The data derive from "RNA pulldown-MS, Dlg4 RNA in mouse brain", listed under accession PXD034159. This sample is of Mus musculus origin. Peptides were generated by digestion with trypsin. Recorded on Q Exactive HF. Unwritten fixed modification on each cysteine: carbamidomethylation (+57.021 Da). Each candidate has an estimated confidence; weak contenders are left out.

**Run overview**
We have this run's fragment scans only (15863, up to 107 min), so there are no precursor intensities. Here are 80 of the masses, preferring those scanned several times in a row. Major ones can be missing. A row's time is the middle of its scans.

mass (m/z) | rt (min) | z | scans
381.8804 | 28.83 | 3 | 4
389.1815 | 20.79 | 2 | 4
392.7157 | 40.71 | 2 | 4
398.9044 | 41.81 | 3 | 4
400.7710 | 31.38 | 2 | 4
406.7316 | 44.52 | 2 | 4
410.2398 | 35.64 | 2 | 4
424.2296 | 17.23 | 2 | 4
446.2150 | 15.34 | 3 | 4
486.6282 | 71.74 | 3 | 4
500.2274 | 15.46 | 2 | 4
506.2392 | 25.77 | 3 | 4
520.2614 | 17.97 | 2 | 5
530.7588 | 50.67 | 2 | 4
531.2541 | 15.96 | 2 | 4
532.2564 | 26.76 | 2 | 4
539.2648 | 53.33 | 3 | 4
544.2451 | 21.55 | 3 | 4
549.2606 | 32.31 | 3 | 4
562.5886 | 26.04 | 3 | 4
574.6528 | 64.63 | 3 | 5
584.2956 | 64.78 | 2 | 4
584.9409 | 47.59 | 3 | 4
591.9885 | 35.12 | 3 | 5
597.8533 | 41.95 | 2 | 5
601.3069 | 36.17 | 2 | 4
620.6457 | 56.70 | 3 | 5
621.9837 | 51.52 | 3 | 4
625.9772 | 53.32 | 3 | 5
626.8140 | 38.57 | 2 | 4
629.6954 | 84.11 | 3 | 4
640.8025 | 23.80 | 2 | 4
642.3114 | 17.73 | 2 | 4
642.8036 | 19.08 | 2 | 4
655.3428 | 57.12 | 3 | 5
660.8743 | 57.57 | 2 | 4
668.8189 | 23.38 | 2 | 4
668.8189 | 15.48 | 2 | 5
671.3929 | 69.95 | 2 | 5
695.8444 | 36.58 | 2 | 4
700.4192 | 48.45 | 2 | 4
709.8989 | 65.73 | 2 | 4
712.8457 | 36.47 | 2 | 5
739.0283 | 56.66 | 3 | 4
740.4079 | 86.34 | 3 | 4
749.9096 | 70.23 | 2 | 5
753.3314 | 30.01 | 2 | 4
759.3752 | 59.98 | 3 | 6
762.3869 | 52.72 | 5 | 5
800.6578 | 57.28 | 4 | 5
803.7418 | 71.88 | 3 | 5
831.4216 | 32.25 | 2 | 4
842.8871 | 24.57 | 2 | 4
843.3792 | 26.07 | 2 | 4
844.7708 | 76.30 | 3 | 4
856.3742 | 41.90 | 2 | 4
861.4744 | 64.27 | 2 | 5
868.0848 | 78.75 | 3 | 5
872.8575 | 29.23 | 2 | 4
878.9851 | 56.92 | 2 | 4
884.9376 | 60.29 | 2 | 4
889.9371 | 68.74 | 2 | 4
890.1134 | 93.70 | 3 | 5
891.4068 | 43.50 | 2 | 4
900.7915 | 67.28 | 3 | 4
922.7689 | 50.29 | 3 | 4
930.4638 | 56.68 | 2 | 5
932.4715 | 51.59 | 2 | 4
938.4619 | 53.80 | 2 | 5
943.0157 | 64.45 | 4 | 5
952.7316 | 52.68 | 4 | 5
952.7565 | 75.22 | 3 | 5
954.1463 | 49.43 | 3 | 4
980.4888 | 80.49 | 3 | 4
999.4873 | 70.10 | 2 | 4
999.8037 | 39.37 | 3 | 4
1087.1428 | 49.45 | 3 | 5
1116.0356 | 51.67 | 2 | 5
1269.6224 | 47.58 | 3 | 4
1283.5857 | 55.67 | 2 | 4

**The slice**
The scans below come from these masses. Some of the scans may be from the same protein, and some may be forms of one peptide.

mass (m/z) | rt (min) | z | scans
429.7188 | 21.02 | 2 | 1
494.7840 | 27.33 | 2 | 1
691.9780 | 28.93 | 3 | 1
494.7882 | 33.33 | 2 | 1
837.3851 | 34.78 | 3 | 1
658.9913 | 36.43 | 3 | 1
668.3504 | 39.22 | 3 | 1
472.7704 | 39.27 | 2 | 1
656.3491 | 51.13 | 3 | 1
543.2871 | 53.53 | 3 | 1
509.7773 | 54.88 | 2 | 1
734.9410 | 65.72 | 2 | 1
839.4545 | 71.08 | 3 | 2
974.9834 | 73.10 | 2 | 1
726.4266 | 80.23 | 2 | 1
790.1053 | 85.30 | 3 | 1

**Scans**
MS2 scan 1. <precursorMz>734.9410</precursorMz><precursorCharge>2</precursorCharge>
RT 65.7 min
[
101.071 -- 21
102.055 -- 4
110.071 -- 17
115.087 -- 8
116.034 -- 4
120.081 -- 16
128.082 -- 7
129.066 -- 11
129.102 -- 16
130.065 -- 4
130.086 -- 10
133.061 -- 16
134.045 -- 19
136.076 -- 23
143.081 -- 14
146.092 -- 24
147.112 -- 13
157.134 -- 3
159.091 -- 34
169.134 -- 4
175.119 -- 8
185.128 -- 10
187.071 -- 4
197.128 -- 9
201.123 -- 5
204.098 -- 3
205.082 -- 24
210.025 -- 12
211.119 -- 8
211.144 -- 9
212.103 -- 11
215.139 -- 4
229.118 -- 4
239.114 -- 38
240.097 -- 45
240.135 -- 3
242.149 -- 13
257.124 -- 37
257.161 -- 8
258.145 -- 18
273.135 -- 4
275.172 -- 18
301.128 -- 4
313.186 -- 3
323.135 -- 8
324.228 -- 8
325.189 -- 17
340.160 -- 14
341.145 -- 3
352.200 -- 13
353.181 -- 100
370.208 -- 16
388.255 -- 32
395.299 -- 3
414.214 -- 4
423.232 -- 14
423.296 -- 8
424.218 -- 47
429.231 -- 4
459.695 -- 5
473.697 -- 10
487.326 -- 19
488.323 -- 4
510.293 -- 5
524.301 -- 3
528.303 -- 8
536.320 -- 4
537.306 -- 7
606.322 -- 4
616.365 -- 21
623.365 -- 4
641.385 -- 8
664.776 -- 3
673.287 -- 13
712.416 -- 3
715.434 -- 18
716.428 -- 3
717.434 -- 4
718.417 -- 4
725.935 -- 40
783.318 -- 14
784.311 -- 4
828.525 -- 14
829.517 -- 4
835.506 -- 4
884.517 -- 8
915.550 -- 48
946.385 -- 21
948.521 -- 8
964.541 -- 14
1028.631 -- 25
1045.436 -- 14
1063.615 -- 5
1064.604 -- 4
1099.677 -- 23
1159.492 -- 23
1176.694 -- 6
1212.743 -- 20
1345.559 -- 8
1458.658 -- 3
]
Putative peptide: QQLALSLVEVLQK, 99%
Annotation: a1 (101.071) | imm E (102.055) | y1-H2O (129.102) | y1-NH3 (130.086) | y1 (147.112) | internal-LA-CO (157.134) | internal-LA (185.128) | internal-LS (201.123) | internal-VE (229.118) | b2-H2O (239.114) | b2-NH3 (240.097) | internal-QL (242.149) | b2 (257.124) | y2-H2O (257.161) | y2-NH3 (258.145) | y2 (275.172) | internal-QLA (313.186) | b3-H2O (352.200) | b3-NH3 (353.181) | b3 (370.208) | y3 (388.255) | b4-H2O (423.232) | b4-NH3 (424.218) | internal-SLVE (429.231) | y4 (487.326) | b5-H2O (536.320) | b5-NH3 (537.306) | y5 (616.365) | y6 (715.434) | precursor-H2O++ (725.935) | y7 (828.525) | b8-H2O (835.506) | y8 (915.550) | b9-H2O (964.541) | y9 (1028.631) | b10-H2O (1063.615) | b10-NH3 (1064.604) | y10 (1099.677) | b11-H2O (1176.694) | y11 (1212.743)

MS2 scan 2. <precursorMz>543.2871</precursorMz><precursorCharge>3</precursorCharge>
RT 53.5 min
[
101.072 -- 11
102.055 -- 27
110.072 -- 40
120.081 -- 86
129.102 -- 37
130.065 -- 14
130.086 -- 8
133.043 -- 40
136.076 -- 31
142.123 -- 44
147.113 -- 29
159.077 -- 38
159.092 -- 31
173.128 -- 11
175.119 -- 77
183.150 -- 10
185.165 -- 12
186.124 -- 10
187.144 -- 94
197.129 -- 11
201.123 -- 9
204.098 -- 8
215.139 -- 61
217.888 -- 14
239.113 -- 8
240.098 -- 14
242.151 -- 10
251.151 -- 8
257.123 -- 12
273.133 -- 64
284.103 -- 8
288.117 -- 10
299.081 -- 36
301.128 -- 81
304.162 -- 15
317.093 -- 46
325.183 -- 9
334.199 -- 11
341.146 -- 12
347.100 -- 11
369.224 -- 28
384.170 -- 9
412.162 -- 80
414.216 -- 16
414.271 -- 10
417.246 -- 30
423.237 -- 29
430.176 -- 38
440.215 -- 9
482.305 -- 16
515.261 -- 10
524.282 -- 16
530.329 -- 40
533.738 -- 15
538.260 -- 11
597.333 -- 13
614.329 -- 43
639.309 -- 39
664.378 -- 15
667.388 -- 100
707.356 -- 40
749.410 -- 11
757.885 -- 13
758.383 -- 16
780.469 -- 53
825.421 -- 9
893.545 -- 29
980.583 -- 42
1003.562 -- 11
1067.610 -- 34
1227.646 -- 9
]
Putative peptide: ITGECSSLIHLLER, 99%
Annotation: imm E (102.055) | imm H (110.072) | imm C(cam) (133.043) | y1 (175.119) | a2 (187.144) | b2-H2O (197.129) | b2 (215.139) | internal-TGE (288.117) | y2 (304.162) | y5++ (334.199) | internal-GEC (347.100) | y3 (417.246) | y4 (530.329) | y10++ (614.329) | y5 (667.388) | y12++ (707.356) | y13++ (757.885) | y13++ isotope (758.383) | y6 (780.469) | y7 (893.545) | y8 (980.583) | y9 (1067.610) | y10 (1227.646)

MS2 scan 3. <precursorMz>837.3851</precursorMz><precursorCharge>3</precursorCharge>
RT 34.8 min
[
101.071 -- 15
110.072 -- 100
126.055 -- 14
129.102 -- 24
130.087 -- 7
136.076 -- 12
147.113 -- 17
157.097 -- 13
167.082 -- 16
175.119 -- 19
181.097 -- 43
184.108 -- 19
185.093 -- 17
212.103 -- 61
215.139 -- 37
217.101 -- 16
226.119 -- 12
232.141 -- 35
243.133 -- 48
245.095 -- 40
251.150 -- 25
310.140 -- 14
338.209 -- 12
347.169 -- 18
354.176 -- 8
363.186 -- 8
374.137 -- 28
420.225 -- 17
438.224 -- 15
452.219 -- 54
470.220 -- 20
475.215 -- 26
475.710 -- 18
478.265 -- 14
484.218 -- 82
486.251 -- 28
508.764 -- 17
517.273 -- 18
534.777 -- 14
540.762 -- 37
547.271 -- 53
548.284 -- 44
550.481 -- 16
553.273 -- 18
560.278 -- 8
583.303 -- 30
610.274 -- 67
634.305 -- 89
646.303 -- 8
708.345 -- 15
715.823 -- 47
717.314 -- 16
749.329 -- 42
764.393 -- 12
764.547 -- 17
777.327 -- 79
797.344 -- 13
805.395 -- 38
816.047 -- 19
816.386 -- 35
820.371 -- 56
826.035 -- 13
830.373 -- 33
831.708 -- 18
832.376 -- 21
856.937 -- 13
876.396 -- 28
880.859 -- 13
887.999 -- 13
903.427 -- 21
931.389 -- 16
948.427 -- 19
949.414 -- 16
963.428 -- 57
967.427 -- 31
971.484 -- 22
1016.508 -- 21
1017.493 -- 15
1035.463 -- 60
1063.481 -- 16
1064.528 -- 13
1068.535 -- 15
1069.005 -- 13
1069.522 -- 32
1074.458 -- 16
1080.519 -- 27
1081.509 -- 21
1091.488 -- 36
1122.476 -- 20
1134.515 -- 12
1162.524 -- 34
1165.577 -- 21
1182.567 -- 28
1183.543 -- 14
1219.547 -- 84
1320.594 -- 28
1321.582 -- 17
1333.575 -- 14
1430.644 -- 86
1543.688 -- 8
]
Putative peptide: M[Oxidation]PETNQLHLPNPSSQADSPSSEK, 99%
Annotation: imm Q (101.071) | imm H (110.072) | y1-H2O (129.102) | y1-NH3 (130.087) | y1 (147.113) | internal-PS-CO (157.097) | internal-PS-H2O (167.082) | b2-CH4SO (181.097) | internal-PN-CO (184.108) | internal-PS (185.093) | internal-PN (212.103) | a2 (217.101) | b2 (245.095) | internal-LH (251.150) | b3-CH4SO (310.140) | y3 (363.186) | b3 (374.137) | b8-H2O++ (475.215) | b8-NH3++ (475.710) | b8++ (484.218) | b9++ (540.762) | y5 (547.271) | y12++ (610.274) | y6 (634.305) | b11++ (646.303) | y14++ (715.823) | y7 (749.329) | y8 (820.371) | b7 (830.373) | precursor-NH3+++ (831.708) | y16-NH3++ (832.376) | b8-CH4SO (903.427) | y9-NH3 (931.389) | y9 (948.427) | b8-H2O (949.414) | b8 (967.427) | y10 (1035.463) | b9-NH3 (1063.481) | y20++ (1069.005) | b9 (1080.519) | y11 (1122.476) | y12 (1219.547) | y13 (1333.575) | y14 (1430.644)

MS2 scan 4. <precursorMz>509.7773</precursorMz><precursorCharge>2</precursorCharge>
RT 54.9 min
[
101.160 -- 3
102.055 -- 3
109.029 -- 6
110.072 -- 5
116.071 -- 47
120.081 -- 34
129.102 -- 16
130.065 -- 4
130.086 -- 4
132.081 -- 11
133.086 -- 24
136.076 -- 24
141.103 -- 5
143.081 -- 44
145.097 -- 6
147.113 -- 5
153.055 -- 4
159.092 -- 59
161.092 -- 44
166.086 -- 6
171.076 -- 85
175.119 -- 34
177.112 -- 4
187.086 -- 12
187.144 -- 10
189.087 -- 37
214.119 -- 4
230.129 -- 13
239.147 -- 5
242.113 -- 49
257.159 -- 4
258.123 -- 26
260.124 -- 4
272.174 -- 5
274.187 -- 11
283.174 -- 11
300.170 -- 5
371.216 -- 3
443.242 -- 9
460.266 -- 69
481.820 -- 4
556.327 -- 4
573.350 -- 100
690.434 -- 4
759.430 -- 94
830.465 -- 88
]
Putative peptide: STAWLWVR, 99%
Annotation: imm W (159.092) | a2 (161.092) | b2-H2O (171.076) | y1 (175.119) | b2 (189.087) | internal-AW-CO (230.129) | b3-H2O (242.113) | y2-NH3 (257.159) | internal-AW (258.123) | b3 (260.124) | internal-WL-CO (272.174) | y2 (274.187) | internal-WL (300.170) | y3-NH3 (443.242) | y3 (460.266) | y4-NH3 (556.327) | y4 (573.350) | y5 (759.430) | y6 (830.465)

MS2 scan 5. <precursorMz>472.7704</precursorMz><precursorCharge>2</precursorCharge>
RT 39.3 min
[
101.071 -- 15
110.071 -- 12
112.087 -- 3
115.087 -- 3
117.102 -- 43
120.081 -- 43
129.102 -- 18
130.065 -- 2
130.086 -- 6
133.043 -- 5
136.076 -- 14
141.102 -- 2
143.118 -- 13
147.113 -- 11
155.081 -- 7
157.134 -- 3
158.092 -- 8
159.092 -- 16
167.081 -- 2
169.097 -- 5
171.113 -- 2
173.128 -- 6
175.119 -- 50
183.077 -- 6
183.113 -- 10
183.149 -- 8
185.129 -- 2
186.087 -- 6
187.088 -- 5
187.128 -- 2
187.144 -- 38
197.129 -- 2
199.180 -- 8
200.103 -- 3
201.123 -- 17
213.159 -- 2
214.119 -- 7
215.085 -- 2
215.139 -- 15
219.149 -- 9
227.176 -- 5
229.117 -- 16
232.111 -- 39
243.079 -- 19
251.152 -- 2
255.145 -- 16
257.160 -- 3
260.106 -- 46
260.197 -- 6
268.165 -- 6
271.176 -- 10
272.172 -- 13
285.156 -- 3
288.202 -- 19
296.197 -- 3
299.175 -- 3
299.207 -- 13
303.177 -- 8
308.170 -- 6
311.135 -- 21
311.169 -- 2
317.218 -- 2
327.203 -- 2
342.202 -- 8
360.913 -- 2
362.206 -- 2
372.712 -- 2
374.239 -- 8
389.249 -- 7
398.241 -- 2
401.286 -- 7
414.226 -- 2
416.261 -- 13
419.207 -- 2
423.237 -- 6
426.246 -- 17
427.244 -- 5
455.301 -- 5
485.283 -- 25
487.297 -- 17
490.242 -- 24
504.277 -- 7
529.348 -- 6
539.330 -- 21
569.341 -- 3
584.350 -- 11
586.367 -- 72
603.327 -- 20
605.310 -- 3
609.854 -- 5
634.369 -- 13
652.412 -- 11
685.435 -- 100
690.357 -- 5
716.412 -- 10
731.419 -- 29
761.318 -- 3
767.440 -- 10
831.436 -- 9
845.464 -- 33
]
Putative peptide: VCVGQILR, 99%
Annotation: imm Q (101.071) | imm R-NH3 (112.087) | imm C(cam) (133.043) | y1-NH3 (158.092) | y1 (175.119) | a2 (232.111) | b2 (260.106) | y2-NH3 (271.176) | internal-VGQ (285.156) | y2 (288.202) | internal-VGQI (398.241) | y3 (401.286) | y7++ (423.237) | y4 (529.348) | y5-NH3 (569.341) | y5 (586.367) | y6 (685.435) | y7 (845.464)

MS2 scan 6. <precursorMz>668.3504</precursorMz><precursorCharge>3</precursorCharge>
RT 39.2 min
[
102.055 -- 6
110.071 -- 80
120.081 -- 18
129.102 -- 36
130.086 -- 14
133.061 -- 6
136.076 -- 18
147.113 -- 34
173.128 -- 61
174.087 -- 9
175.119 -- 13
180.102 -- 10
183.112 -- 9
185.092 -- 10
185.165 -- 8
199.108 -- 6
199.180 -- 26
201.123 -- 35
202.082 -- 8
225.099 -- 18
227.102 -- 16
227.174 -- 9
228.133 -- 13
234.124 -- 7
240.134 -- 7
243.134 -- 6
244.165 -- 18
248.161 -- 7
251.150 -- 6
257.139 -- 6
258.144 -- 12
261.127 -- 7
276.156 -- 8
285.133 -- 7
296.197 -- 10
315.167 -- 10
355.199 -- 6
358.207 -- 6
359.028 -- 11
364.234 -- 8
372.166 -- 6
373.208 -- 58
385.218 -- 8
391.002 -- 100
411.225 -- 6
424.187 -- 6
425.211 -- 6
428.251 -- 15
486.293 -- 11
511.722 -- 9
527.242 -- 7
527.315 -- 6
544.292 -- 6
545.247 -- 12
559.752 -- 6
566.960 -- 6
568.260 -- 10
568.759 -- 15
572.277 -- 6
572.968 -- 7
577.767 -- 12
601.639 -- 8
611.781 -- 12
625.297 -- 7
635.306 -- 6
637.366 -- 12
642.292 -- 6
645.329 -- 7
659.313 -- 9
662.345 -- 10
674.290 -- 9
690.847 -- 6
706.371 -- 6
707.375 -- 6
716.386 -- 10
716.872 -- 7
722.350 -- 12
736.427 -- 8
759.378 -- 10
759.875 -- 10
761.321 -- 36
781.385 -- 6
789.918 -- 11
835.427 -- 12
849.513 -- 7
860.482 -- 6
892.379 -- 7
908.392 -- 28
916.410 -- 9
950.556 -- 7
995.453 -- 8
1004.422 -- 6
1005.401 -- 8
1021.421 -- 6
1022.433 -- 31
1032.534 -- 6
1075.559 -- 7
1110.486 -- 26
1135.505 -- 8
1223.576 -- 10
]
Putative peptide: SLSHFSAGEHTILHLPEK, 99%
Annotation: imm E (102.055) | imm H (110.071) | imm F (120.081) | y1-H2O (129.102) | y1-NH3 (130.086) | y1 (147.113) | a2 (173.128) | b2-H2O (183.112) | b2 (201.123) | y2-H2O (258.144) | y2 (276.156) | y3-H2O (355.199) | internal-ILH (364.234) | internal-SHF (372.166) | y3 (373.208) | b4 (425.211) | y4 (486.293) | b10++ (527.242) | b11-H2O++ (568.759) | b5 (572.277) | b11++ (577.767) | y16+++ (601.639) | b12-H2O++ (625.297) | b6 (659.313) | precursor-H2O+++ (662.345) | b13++ (690.847) | y13-H2O++ (707.375) | y13++ (716.386) | y6 (736.427) | b14++ (759.378) | b14++ isotope (759.875) | y14++ (789.918) | y7 (849.513) | b9 (916.410) | y8 (950.556)

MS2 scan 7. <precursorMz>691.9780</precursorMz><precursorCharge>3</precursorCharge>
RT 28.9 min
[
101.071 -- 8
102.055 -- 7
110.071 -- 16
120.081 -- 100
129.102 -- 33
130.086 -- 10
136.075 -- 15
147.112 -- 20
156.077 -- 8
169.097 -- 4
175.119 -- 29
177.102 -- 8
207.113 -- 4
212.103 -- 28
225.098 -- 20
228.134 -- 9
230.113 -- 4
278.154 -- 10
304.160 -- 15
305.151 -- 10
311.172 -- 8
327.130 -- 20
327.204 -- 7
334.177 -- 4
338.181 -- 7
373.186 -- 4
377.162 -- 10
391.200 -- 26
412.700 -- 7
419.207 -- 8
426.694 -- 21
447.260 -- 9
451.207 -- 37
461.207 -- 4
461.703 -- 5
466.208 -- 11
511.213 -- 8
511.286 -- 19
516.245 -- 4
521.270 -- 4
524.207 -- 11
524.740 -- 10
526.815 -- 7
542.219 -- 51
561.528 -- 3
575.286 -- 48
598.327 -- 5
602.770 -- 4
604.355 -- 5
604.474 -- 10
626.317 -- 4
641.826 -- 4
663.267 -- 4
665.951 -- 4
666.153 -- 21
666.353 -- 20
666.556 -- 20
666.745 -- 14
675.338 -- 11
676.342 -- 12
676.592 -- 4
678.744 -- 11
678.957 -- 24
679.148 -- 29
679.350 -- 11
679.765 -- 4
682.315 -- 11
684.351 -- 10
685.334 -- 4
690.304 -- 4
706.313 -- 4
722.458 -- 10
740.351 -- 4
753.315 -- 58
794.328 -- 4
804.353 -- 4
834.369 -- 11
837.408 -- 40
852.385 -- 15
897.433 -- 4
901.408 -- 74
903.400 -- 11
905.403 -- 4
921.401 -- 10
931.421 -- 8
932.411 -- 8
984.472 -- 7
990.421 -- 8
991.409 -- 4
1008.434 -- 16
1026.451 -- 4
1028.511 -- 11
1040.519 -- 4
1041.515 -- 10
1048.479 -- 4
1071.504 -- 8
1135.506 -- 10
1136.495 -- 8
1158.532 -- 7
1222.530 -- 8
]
Putative peptide: SHSTEPNVSSFPNDPSPM[Oxidation]K, 99%
Annotation: imm E (102.055) | imm H (110.071) | imm F (120.081) | y1-H2O (129.102) | y1-NH3 (130.086) | y1 (147.112) | internal-PN (212.103) | b2 (225.098) | internal-PNV (311.172) | internal-PND (327.130) | y3-CH4SO (327.204) | b7++ (377.162) | y3 (391.200) | y8-CH4SO++ (419.207) | b8++ (426.694) | y8++ (451.207) | y4-NH3 (461.207) | b9-NH3++ (461.703) | internal-PNDPS (511.213) | y5-CH4SO (511.286) | b5-H2O (524.207) | y9++ (524.740) | b5 (542.219) | y5 (575.286) | y11-H2O++ (602.770) | y6-CH4SO (626.317) | y6 (690.304) | y7-CH4SO (740.351) | b7 (753.315) | y7 (804.353) | b8-H2O (834.369) | y8-CH4SO (837.408) | b8 (852.385) | y8 (901.408) | b9-H2O (921.401) | y9-CH4SO (984.472) | b10-H2O (1008.434) | b10 (1026.451) | y9 (1048.479) | y10-CH4SO (1071.504) | y10 (1135.506) | y11-CH4SO (1158.532) | y11 (1222.530)

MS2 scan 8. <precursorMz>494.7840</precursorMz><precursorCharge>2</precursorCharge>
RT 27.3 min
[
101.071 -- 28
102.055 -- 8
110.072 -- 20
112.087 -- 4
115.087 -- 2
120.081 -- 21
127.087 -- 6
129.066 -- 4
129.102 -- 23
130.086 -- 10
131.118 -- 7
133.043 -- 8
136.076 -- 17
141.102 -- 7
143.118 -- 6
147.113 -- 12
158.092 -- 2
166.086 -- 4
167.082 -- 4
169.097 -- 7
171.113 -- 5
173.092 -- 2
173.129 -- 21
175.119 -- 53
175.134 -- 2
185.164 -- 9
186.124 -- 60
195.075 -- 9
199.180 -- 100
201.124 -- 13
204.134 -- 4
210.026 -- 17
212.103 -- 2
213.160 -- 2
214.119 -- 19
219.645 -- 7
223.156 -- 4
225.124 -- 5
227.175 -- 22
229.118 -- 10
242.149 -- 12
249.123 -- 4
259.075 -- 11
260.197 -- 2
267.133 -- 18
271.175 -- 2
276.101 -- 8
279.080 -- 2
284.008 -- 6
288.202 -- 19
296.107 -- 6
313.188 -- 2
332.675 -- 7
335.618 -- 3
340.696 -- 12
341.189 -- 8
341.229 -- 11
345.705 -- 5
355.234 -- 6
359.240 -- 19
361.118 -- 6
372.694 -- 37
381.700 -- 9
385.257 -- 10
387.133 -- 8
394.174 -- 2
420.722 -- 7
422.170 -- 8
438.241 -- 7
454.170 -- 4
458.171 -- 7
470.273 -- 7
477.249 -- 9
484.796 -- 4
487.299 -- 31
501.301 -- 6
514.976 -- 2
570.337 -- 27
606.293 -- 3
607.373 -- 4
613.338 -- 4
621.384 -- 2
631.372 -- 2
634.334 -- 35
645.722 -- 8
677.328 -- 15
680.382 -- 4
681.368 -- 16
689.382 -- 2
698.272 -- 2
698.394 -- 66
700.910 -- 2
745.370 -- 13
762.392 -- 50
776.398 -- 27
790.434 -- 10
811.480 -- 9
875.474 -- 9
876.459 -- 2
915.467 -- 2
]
Putative peptide: LLQM[Oxidation]QALR, 99%
Annotation: imm Q (101.071) | imm R-NH3 (112.087) | y1-NH3 (158.092) | y1 (175.119) | a2 (199.180) | b2 (227.175) | y2-NH3 (271.175) | y2 (288.202) | internal-QAL (313.188) | y3-H2O (341.229) | b3 (355.234) | y3 (359.240) | y6++ (381.700) | y7++ (438.241) | y4-NH3 (470.273) | y4 (487.299) | y5-CH4SO (570.337) | y5 (634.334) | y6-CH4SO (698.394) | y6-NH3 (745.370) | y6 (762.392) | y7-CH4SO (811.480) | y7 (875.474)

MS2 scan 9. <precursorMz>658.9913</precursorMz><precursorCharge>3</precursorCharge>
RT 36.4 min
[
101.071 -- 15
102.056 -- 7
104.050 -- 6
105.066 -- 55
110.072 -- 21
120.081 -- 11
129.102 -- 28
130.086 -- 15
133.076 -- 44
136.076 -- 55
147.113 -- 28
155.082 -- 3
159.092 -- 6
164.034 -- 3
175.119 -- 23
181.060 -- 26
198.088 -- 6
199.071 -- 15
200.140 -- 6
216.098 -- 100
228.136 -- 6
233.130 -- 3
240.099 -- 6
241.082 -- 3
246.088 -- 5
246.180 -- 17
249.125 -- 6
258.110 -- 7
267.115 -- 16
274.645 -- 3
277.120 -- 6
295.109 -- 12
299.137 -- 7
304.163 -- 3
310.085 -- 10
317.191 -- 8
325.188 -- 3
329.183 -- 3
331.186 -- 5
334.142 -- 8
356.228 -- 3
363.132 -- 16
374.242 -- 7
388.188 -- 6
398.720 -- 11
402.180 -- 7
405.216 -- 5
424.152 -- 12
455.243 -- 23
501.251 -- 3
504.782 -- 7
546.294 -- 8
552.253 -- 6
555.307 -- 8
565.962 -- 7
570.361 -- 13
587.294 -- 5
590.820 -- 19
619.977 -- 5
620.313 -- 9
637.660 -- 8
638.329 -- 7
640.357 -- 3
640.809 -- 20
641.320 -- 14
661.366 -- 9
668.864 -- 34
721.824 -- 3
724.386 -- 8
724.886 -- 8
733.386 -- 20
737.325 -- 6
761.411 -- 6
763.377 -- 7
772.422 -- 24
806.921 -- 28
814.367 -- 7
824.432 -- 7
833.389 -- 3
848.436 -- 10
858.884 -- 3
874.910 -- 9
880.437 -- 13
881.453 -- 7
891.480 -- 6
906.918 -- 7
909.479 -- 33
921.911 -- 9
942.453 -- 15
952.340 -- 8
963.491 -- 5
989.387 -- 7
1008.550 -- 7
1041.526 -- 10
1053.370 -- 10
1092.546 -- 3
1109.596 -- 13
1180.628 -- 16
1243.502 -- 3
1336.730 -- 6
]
Putative peptide: SQM[Oxidation]FEGVATVHDSPVQVK, 99%
Annotation: imm Q (101.071) | imm E (102.056) | imm H (110.072) | imm F (120.081) | y1-H2O (129.102) | y1-NH3 (130.086) | y1 (147.113) | b2-H2O (198.088) | b2-NH3 (199.071) | internal-VQ-CO (200.140) | b2 (216.098) | internal-VQ (228.136) | y2 (246.180) | internal-FE-CO (249.125) | internal-M[Oxidation]F-CO (267.115) | internal-FE (277.120) | internal-M[Oxidation]F (295.109) | b3-CH4SO (299.137) | internal-PVQ (325.188) | internal-GVAT (329.183) | internal-FEG (334.142) | y3-H2O (356.228) | b3 (363.132) | y3 (374.242) | internal-M[Oxidation]FE (424.152) | y8++ (455.243) | y9++ (504.782) | y10-H2O++ (546.294) | y10++ (555.307) | y5 (570.361) | y16+++ (587.294) | y11++ (590.820) | precursor-CH4SO+++ (637.660) | y12++ (640.357) | y13++ (668.864) | y14-H2O++ (724.386) | y14-H2O++ isotope (724.886) | y14++ (733.386) | y7 (772.422) | y15++ (806.921) | y16-CH4SO++ (848.436) | y16++ (880.437) | y8 (909.479) | y9 (1008.550) | y10 (1109.596) | y11 (1180.628) | y13 (1336.730)

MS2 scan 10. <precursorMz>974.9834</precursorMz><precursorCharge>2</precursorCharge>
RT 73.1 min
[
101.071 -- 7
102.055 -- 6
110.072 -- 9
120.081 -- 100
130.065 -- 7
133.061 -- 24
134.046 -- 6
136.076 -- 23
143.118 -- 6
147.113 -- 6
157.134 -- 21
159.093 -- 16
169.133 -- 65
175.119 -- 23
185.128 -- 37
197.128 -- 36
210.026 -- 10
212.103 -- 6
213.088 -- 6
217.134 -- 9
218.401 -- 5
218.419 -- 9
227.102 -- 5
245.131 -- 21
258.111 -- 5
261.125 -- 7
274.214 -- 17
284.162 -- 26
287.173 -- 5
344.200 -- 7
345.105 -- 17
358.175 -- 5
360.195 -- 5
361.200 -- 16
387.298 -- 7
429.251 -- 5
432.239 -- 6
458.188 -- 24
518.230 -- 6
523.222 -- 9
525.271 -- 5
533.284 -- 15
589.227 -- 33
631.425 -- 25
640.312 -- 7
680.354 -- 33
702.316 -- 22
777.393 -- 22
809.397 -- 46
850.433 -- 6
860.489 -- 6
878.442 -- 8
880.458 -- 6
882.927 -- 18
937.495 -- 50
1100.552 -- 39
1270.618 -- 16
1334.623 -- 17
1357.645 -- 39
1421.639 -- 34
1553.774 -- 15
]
Putative peptide: LAFPVSSM[Oxidation]YGSIFTAWR, 99%
Annotation: imm F (120.081) | imm Y (136.076) | a2 (157.134) | imm W (159.093) | internal-PV-CO (169.133) | y1 (175.119) | b2 (185.128) | internal-PV (197.128) | internal-FP-CO (217.134) | internal-FP (245.131) | internal-PVS (284.162) | internal-FPV (344.200) | y2 (361.200) | b4 (429.251) | y3 (432.239) | internal-PVSSM[Oxidation] (518.230) | y4 (533.284) | y5 (680.354) | y12-H2O++ (702.316) | y14-CH4SO++ (777.393) | y14++ (809.397) | y7 (880.458) | y15++ (882.927) | y8 (937.495) | y9 (1100.552) | y11-CH4SO (1270.618) | y11 (1334.623) | y12 (1421.639) | y14-CH4SO (1553.774)

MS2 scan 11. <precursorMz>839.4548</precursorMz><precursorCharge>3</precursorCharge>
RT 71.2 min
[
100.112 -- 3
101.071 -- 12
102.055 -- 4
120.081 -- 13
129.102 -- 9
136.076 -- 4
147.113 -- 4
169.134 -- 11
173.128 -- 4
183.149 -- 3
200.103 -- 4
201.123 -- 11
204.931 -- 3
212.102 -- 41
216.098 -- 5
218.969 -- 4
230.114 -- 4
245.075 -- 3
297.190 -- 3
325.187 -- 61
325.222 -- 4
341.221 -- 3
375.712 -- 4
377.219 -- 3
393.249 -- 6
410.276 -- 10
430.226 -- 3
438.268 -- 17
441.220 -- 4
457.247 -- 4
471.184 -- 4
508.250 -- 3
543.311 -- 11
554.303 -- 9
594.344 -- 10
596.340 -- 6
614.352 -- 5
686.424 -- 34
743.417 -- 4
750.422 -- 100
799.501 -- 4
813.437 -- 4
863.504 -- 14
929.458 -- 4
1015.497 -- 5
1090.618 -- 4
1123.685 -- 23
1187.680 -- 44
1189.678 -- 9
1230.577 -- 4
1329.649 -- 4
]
Putative peptide: VTTQLAQADSSQVPNLIPVLM[Oxidation]FK, 99%
Annotation: imm Q (101.071) | imm F (120.081) | y1-H2O (129.102) | y1 (147.113) | a2 (173.128) | internal-AQ (200.103) | b2 (201.123) | internal-PN (212.102) | internal-SQ (216.098) | internal-TQ (230.114) | internal-QVP (325.187) | y6++ (375.712) | y3-CH4SO (377.219) | b4 (430.226) | internal-PNLI (438.268) | y3 (441.220) | internal-PVLM[Oxidation] (457.247) | b5 (543.311) | y4 (554.303) | y10++ (594.344) | b6-H2O (596.340) | b6 (614.352) | y6-CH4SO (686.424) | y6 (750.422) | y7-CH4SO (799.501) | b8 (813.437) | y7 (863.504) | b10 (1015.497) | y9 (1090.618) | y10-CH4SO (1123.685) | y10 (1187.680) | b12 (1230.577) | b13 (1329.649)

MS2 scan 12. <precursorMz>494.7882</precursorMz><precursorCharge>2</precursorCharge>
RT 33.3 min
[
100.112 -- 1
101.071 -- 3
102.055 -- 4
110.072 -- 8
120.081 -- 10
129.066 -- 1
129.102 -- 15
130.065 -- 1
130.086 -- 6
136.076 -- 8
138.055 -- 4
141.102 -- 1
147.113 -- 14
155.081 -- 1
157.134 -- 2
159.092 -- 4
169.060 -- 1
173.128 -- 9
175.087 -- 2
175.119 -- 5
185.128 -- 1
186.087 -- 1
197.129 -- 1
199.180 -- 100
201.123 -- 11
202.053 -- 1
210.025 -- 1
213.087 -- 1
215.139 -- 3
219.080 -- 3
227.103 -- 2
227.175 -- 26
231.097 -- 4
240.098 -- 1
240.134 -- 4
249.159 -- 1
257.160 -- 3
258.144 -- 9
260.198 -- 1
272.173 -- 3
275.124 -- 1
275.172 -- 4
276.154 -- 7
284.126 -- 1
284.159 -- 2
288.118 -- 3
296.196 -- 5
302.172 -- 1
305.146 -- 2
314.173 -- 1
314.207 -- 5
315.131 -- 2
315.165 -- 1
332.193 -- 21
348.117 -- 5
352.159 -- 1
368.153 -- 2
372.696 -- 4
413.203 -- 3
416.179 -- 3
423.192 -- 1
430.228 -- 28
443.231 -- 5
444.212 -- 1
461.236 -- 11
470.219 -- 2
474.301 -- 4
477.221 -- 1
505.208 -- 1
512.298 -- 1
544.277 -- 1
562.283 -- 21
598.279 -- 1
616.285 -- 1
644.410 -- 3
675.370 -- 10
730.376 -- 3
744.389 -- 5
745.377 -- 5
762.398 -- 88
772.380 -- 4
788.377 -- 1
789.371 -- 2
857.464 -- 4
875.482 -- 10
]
Putative peptide: LLSLTEGQK, 99%
Annotation: imm Q (101.071) | imm E (102.055) | y1-H2O (129.102) | y1-NH3 (130.086) | y1 (147.113) | internal-LS-CO (173.128) | internal-GQ (186.087) | internal-LT-H2O (197.129) | a2 (199.180) | internal-LS (201.123) | internal-TE-H2O (213.087) | internal-LT (215.139) | b2 (227.175) | internal-TE (231.097) | y2-H2O (257.160) | y2-NH3 (258.144) | y2 (275.172) | internal-SLT-H2O (284.159) | internal-TEG (288.118) | b3-H2O (296.196) | internal-SLT (302.172) | b3 (314.207) | internal-EGQ (315.131) | y3-NH3 (315.165) | y3 (332.193) | y7-H2O++ (372.696) | internal-TEGQ (416.179) | y4-NH3 (444.212) | y4 (461.236) | y5-H2O (544.277) | y5 (562.283) | y6 (675.370) | y7-H2O (744.389) | y7-NH3 (745.377) | y7 (762.398) | y8-H2O (857.464) | y8 (875.482)

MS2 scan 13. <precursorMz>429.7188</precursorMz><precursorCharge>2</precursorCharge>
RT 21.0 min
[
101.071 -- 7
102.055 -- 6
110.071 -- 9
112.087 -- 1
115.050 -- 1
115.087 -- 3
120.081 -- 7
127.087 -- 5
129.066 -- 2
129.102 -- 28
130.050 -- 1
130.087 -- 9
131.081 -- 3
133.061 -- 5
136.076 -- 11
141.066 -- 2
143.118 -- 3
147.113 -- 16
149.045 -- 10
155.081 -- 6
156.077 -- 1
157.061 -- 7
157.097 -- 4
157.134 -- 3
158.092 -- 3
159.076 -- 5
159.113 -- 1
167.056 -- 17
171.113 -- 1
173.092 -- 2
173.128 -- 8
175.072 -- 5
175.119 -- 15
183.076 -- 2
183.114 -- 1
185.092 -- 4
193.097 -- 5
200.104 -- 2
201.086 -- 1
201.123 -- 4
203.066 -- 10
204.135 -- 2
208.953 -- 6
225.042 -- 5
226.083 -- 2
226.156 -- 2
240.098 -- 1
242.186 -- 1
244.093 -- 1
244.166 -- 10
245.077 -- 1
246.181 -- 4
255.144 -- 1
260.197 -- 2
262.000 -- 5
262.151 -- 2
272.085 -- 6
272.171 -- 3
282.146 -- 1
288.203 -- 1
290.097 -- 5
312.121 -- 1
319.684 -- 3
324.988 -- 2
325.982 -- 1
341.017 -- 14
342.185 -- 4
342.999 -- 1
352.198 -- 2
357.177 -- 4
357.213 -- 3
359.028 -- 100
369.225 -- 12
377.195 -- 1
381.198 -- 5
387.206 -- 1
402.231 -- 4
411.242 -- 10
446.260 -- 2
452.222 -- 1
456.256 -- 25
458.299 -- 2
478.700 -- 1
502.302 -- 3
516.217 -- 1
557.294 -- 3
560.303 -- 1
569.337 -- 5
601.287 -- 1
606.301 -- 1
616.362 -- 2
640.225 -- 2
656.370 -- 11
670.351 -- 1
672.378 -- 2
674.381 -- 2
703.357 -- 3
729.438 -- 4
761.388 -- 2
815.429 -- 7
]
Putative peptide: SDSLSPPR, 99%
Annotation: imm R-NH3 (112.087) | y1-NH3 (158.092) | a2 (175.072) | y1 (175.119) | b2 (203.066) | y2-NH3 (255.144) | b3-H2O (272.085) | y2 (272.171) | b3 (290.097) | y6-H2O++ (319.684) | y3-NH3 (352.198) | y3 (369.225) | y7-H2O++ (377.195) | y4 (456.256) | y5 (569.337) | y6 (656.370)

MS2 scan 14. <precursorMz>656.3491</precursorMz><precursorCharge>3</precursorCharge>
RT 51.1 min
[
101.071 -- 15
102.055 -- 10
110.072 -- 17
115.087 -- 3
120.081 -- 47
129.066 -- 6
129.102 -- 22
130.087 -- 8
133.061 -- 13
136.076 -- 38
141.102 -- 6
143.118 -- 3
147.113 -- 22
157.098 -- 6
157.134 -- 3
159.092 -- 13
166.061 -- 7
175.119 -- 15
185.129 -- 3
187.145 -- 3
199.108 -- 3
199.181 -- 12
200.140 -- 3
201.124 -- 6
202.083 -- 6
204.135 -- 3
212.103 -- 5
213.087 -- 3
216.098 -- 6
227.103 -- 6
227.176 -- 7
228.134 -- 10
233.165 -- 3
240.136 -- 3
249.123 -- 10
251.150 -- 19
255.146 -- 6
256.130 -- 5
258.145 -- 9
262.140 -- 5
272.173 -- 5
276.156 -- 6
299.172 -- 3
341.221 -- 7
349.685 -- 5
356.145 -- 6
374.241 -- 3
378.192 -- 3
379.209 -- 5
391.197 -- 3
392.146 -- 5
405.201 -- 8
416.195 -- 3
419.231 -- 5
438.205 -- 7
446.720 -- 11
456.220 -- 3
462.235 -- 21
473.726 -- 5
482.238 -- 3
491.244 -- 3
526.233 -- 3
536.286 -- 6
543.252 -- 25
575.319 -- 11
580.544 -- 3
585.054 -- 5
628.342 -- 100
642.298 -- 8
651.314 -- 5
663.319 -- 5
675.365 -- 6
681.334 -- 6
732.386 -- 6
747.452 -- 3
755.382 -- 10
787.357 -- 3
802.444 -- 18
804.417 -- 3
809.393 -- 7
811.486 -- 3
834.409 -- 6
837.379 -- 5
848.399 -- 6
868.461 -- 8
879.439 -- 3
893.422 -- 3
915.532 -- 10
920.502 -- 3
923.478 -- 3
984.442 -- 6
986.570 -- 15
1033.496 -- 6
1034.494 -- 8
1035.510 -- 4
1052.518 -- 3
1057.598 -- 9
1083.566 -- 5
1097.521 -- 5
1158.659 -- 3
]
Putative peptide: IHQSTNQTAALNLLWEK, 99%
Annotation: imm Q (101.071) | imm E (102.055) | imm H (110.072) | y1-H2O (129.102) | y1-NH3 (130.087) | y1 (147.113) | imm W (159.092) | b2 (251.150) | y2-H2O (258.145) | y2 (276.156) | internal-ALN (299.172) | internal-LNL (341.221) | b3 (379.209) | b7++ (405.201) | b8-H2O++ (446.720) | y3 (462.235) | b9-H2O++ (482.238) | b9++ (491.244) | y4 (575.319) | b6-H2O (663.319) | b6 (681.334) | y6 (802.444) | b7 (809.393) | b8-NH3 (893.422) | y7 (915.532) | y8 (986.570) | b10-H2O (1034.494) | b10 (1052.518) | y9 (1057.598) | y10 (1158.659)

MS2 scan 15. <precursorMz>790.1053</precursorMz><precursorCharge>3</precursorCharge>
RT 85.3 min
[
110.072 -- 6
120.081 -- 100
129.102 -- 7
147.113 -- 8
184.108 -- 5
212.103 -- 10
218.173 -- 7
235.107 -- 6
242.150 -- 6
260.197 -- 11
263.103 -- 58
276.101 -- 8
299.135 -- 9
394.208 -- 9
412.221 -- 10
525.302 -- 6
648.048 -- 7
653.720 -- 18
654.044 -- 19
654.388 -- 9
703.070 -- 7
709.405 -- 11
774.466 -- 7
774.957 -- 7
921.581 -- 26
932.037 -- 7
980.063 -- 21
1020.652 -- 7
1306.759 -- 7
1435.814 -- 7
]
Putative peptide: FDFPNSLIQSQAVGHLIAAVLK, 90%
Annotation: imm H (110.072) | imm F (120.081) | y1-H2O (129.102) | y1 (147.113) | internal-PN-CO (184.108) | internal-PN (212.103) | a2 (235.107) | internal-IQ (242.150) | y2 (260.197) | b2 (263.103) | internal-PNS (299.135) | internal-PNSL (412.221) | internal-PNSLI (525.302) | y19+++ (653.720) | y14-NH3++ (709.405) | y15++ (774.466) | y9 (921.581) | y19++ (980.063) | y10 (1020.652) | y13 (1306.759)

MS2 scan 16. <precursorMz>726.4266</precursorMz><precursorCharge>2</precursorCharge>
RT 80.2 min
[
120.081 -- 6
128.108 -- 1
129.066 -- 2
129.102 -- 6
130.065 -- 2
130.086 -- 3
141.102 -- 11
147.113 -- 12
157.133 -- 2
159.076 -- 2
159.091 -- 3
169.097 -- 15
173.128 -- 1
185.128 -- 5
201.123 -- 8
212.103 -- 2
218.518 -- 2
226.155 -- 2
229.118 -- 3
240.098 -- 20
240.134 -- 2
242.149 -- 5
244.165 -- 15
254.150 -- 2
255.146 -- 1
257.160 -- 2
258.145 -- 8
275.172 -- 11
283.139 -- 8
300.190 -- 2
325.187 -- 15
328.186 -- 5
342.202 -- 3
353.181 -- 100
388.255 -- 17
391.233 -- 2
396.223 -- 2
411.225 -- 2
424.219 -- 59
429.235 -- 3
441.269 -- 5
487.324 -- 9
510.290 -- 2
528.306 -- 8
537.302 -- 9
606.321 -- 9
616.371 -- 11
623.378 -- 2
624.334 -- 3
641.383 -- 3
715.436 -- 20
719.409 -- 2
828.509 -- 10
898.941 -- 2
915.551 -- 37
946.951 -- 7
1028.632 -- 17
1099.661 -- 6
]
Against scan 1, the neutral mass is about 17.03 Da lighter. The peaks in common include that scan's y2, y3, y4, y5, y6, y8, y9 and y10. Shifted by that mass: that scan's b2 to 240.098, b3 to 353.181.
Putative peptide: [Gln->pyro-Glu]-QQLALSLVEVLQK, 99%
Annotation: y1-H2O (129.102) | y1-NH3 (130.086) | y1 (147.113) | internal-LA-CO (157.133) | internal-LS-CO (173.128) | internal-LA (185.128) | internal-LS (201.123) | a2 (212.103) | internal-VE (229.118) | b2 (240.098) | internal-QL (242.149) | y2-H2O (257.160) | y2-NH3 (258.145) | y2 (275.172) | internal-SLV (300.190) | a3 (325.187) | internal-VEV (328.186) | internal-LVE (342.202) | b3 (353.181) | y3 (388.255) | a4 (396.223) | b4 (424.219) | internal-SLVE (429.235) | internal-LVEV (441.269) | y4 (487.324) | b5 (537.302) | b6-H2O (606.321) | y5 (616.371) | b6 (624.334) | y6 (715.436) | b7-H2O (719.409) | y8 (915.551) | y9 (1028.632) | y10 (1099.661)

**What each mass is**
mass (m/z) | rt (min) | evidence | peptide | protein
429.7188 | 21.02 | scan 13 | SDSLSPPR | Limch1
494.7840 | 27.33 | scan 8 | LLQM[Oxidation]QALR | Focad
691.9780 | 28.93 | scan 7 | SHSTEPNVSSFPNDPSPM[Oxidation]K | Limch1
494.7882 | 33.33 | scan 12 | LLSLTEGQK | Focad
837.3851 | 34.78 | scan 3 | M[Oxidation]PETNQLHLPNPSSQADSPSSEK | Limch1
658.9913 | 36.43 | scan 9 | SQM[Oxidation]FEGVATVHDSPVQVK | Limch1
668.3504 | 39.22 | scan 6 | SLSHFSAGEHTILHLPEK | Focad
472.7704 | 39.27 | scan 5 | VCVGQILR | Focad
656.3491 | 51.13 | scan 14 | IHQSTNQTAALNLLWEK | Focad
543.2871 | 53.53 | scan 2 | ITGECSSLIHLLER | Focad
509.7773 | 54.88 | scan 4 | STAWLWVR | Focad
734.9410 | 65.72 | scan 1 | QQLALSLVEVLQK | Focad
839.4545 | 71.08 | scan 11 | VTTQLAQADSSQVPNLIPVLM[Oxidation]FK | Focad
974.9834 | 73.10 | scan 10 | LAFPVSSM[Oxidation]YGSIFTAWR | Focad
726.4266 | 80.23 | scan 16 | [Gln->pyro-Glu]-QQLALSLVEVLQK | Focad
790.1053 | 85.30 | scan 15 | FDFPNSLIQSQAVGHLIAAVLK | Focad

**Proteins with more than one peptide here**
- Scans 1, 2, 4, 5, 6, 8, 10, 11, 12, 14, 15 and 16: 11 peptides of Focadhesin (Focad, A2AKG8). These scans cover residues 9-30, 38-54, 108-115, 282-295, 335-343, 378-390, 404-420, 474-496, 521-528, 713-730 and 928-935 of its 1798 residues.
- Scans 3, 7, 9 and 13: 4 peptides of LIM and calponin homology domains-containing protein 1 (Limch1, Q3UH68). These scans cover residues 188-195, 469-487, 591-608 and 734-756 of its 1057 residues.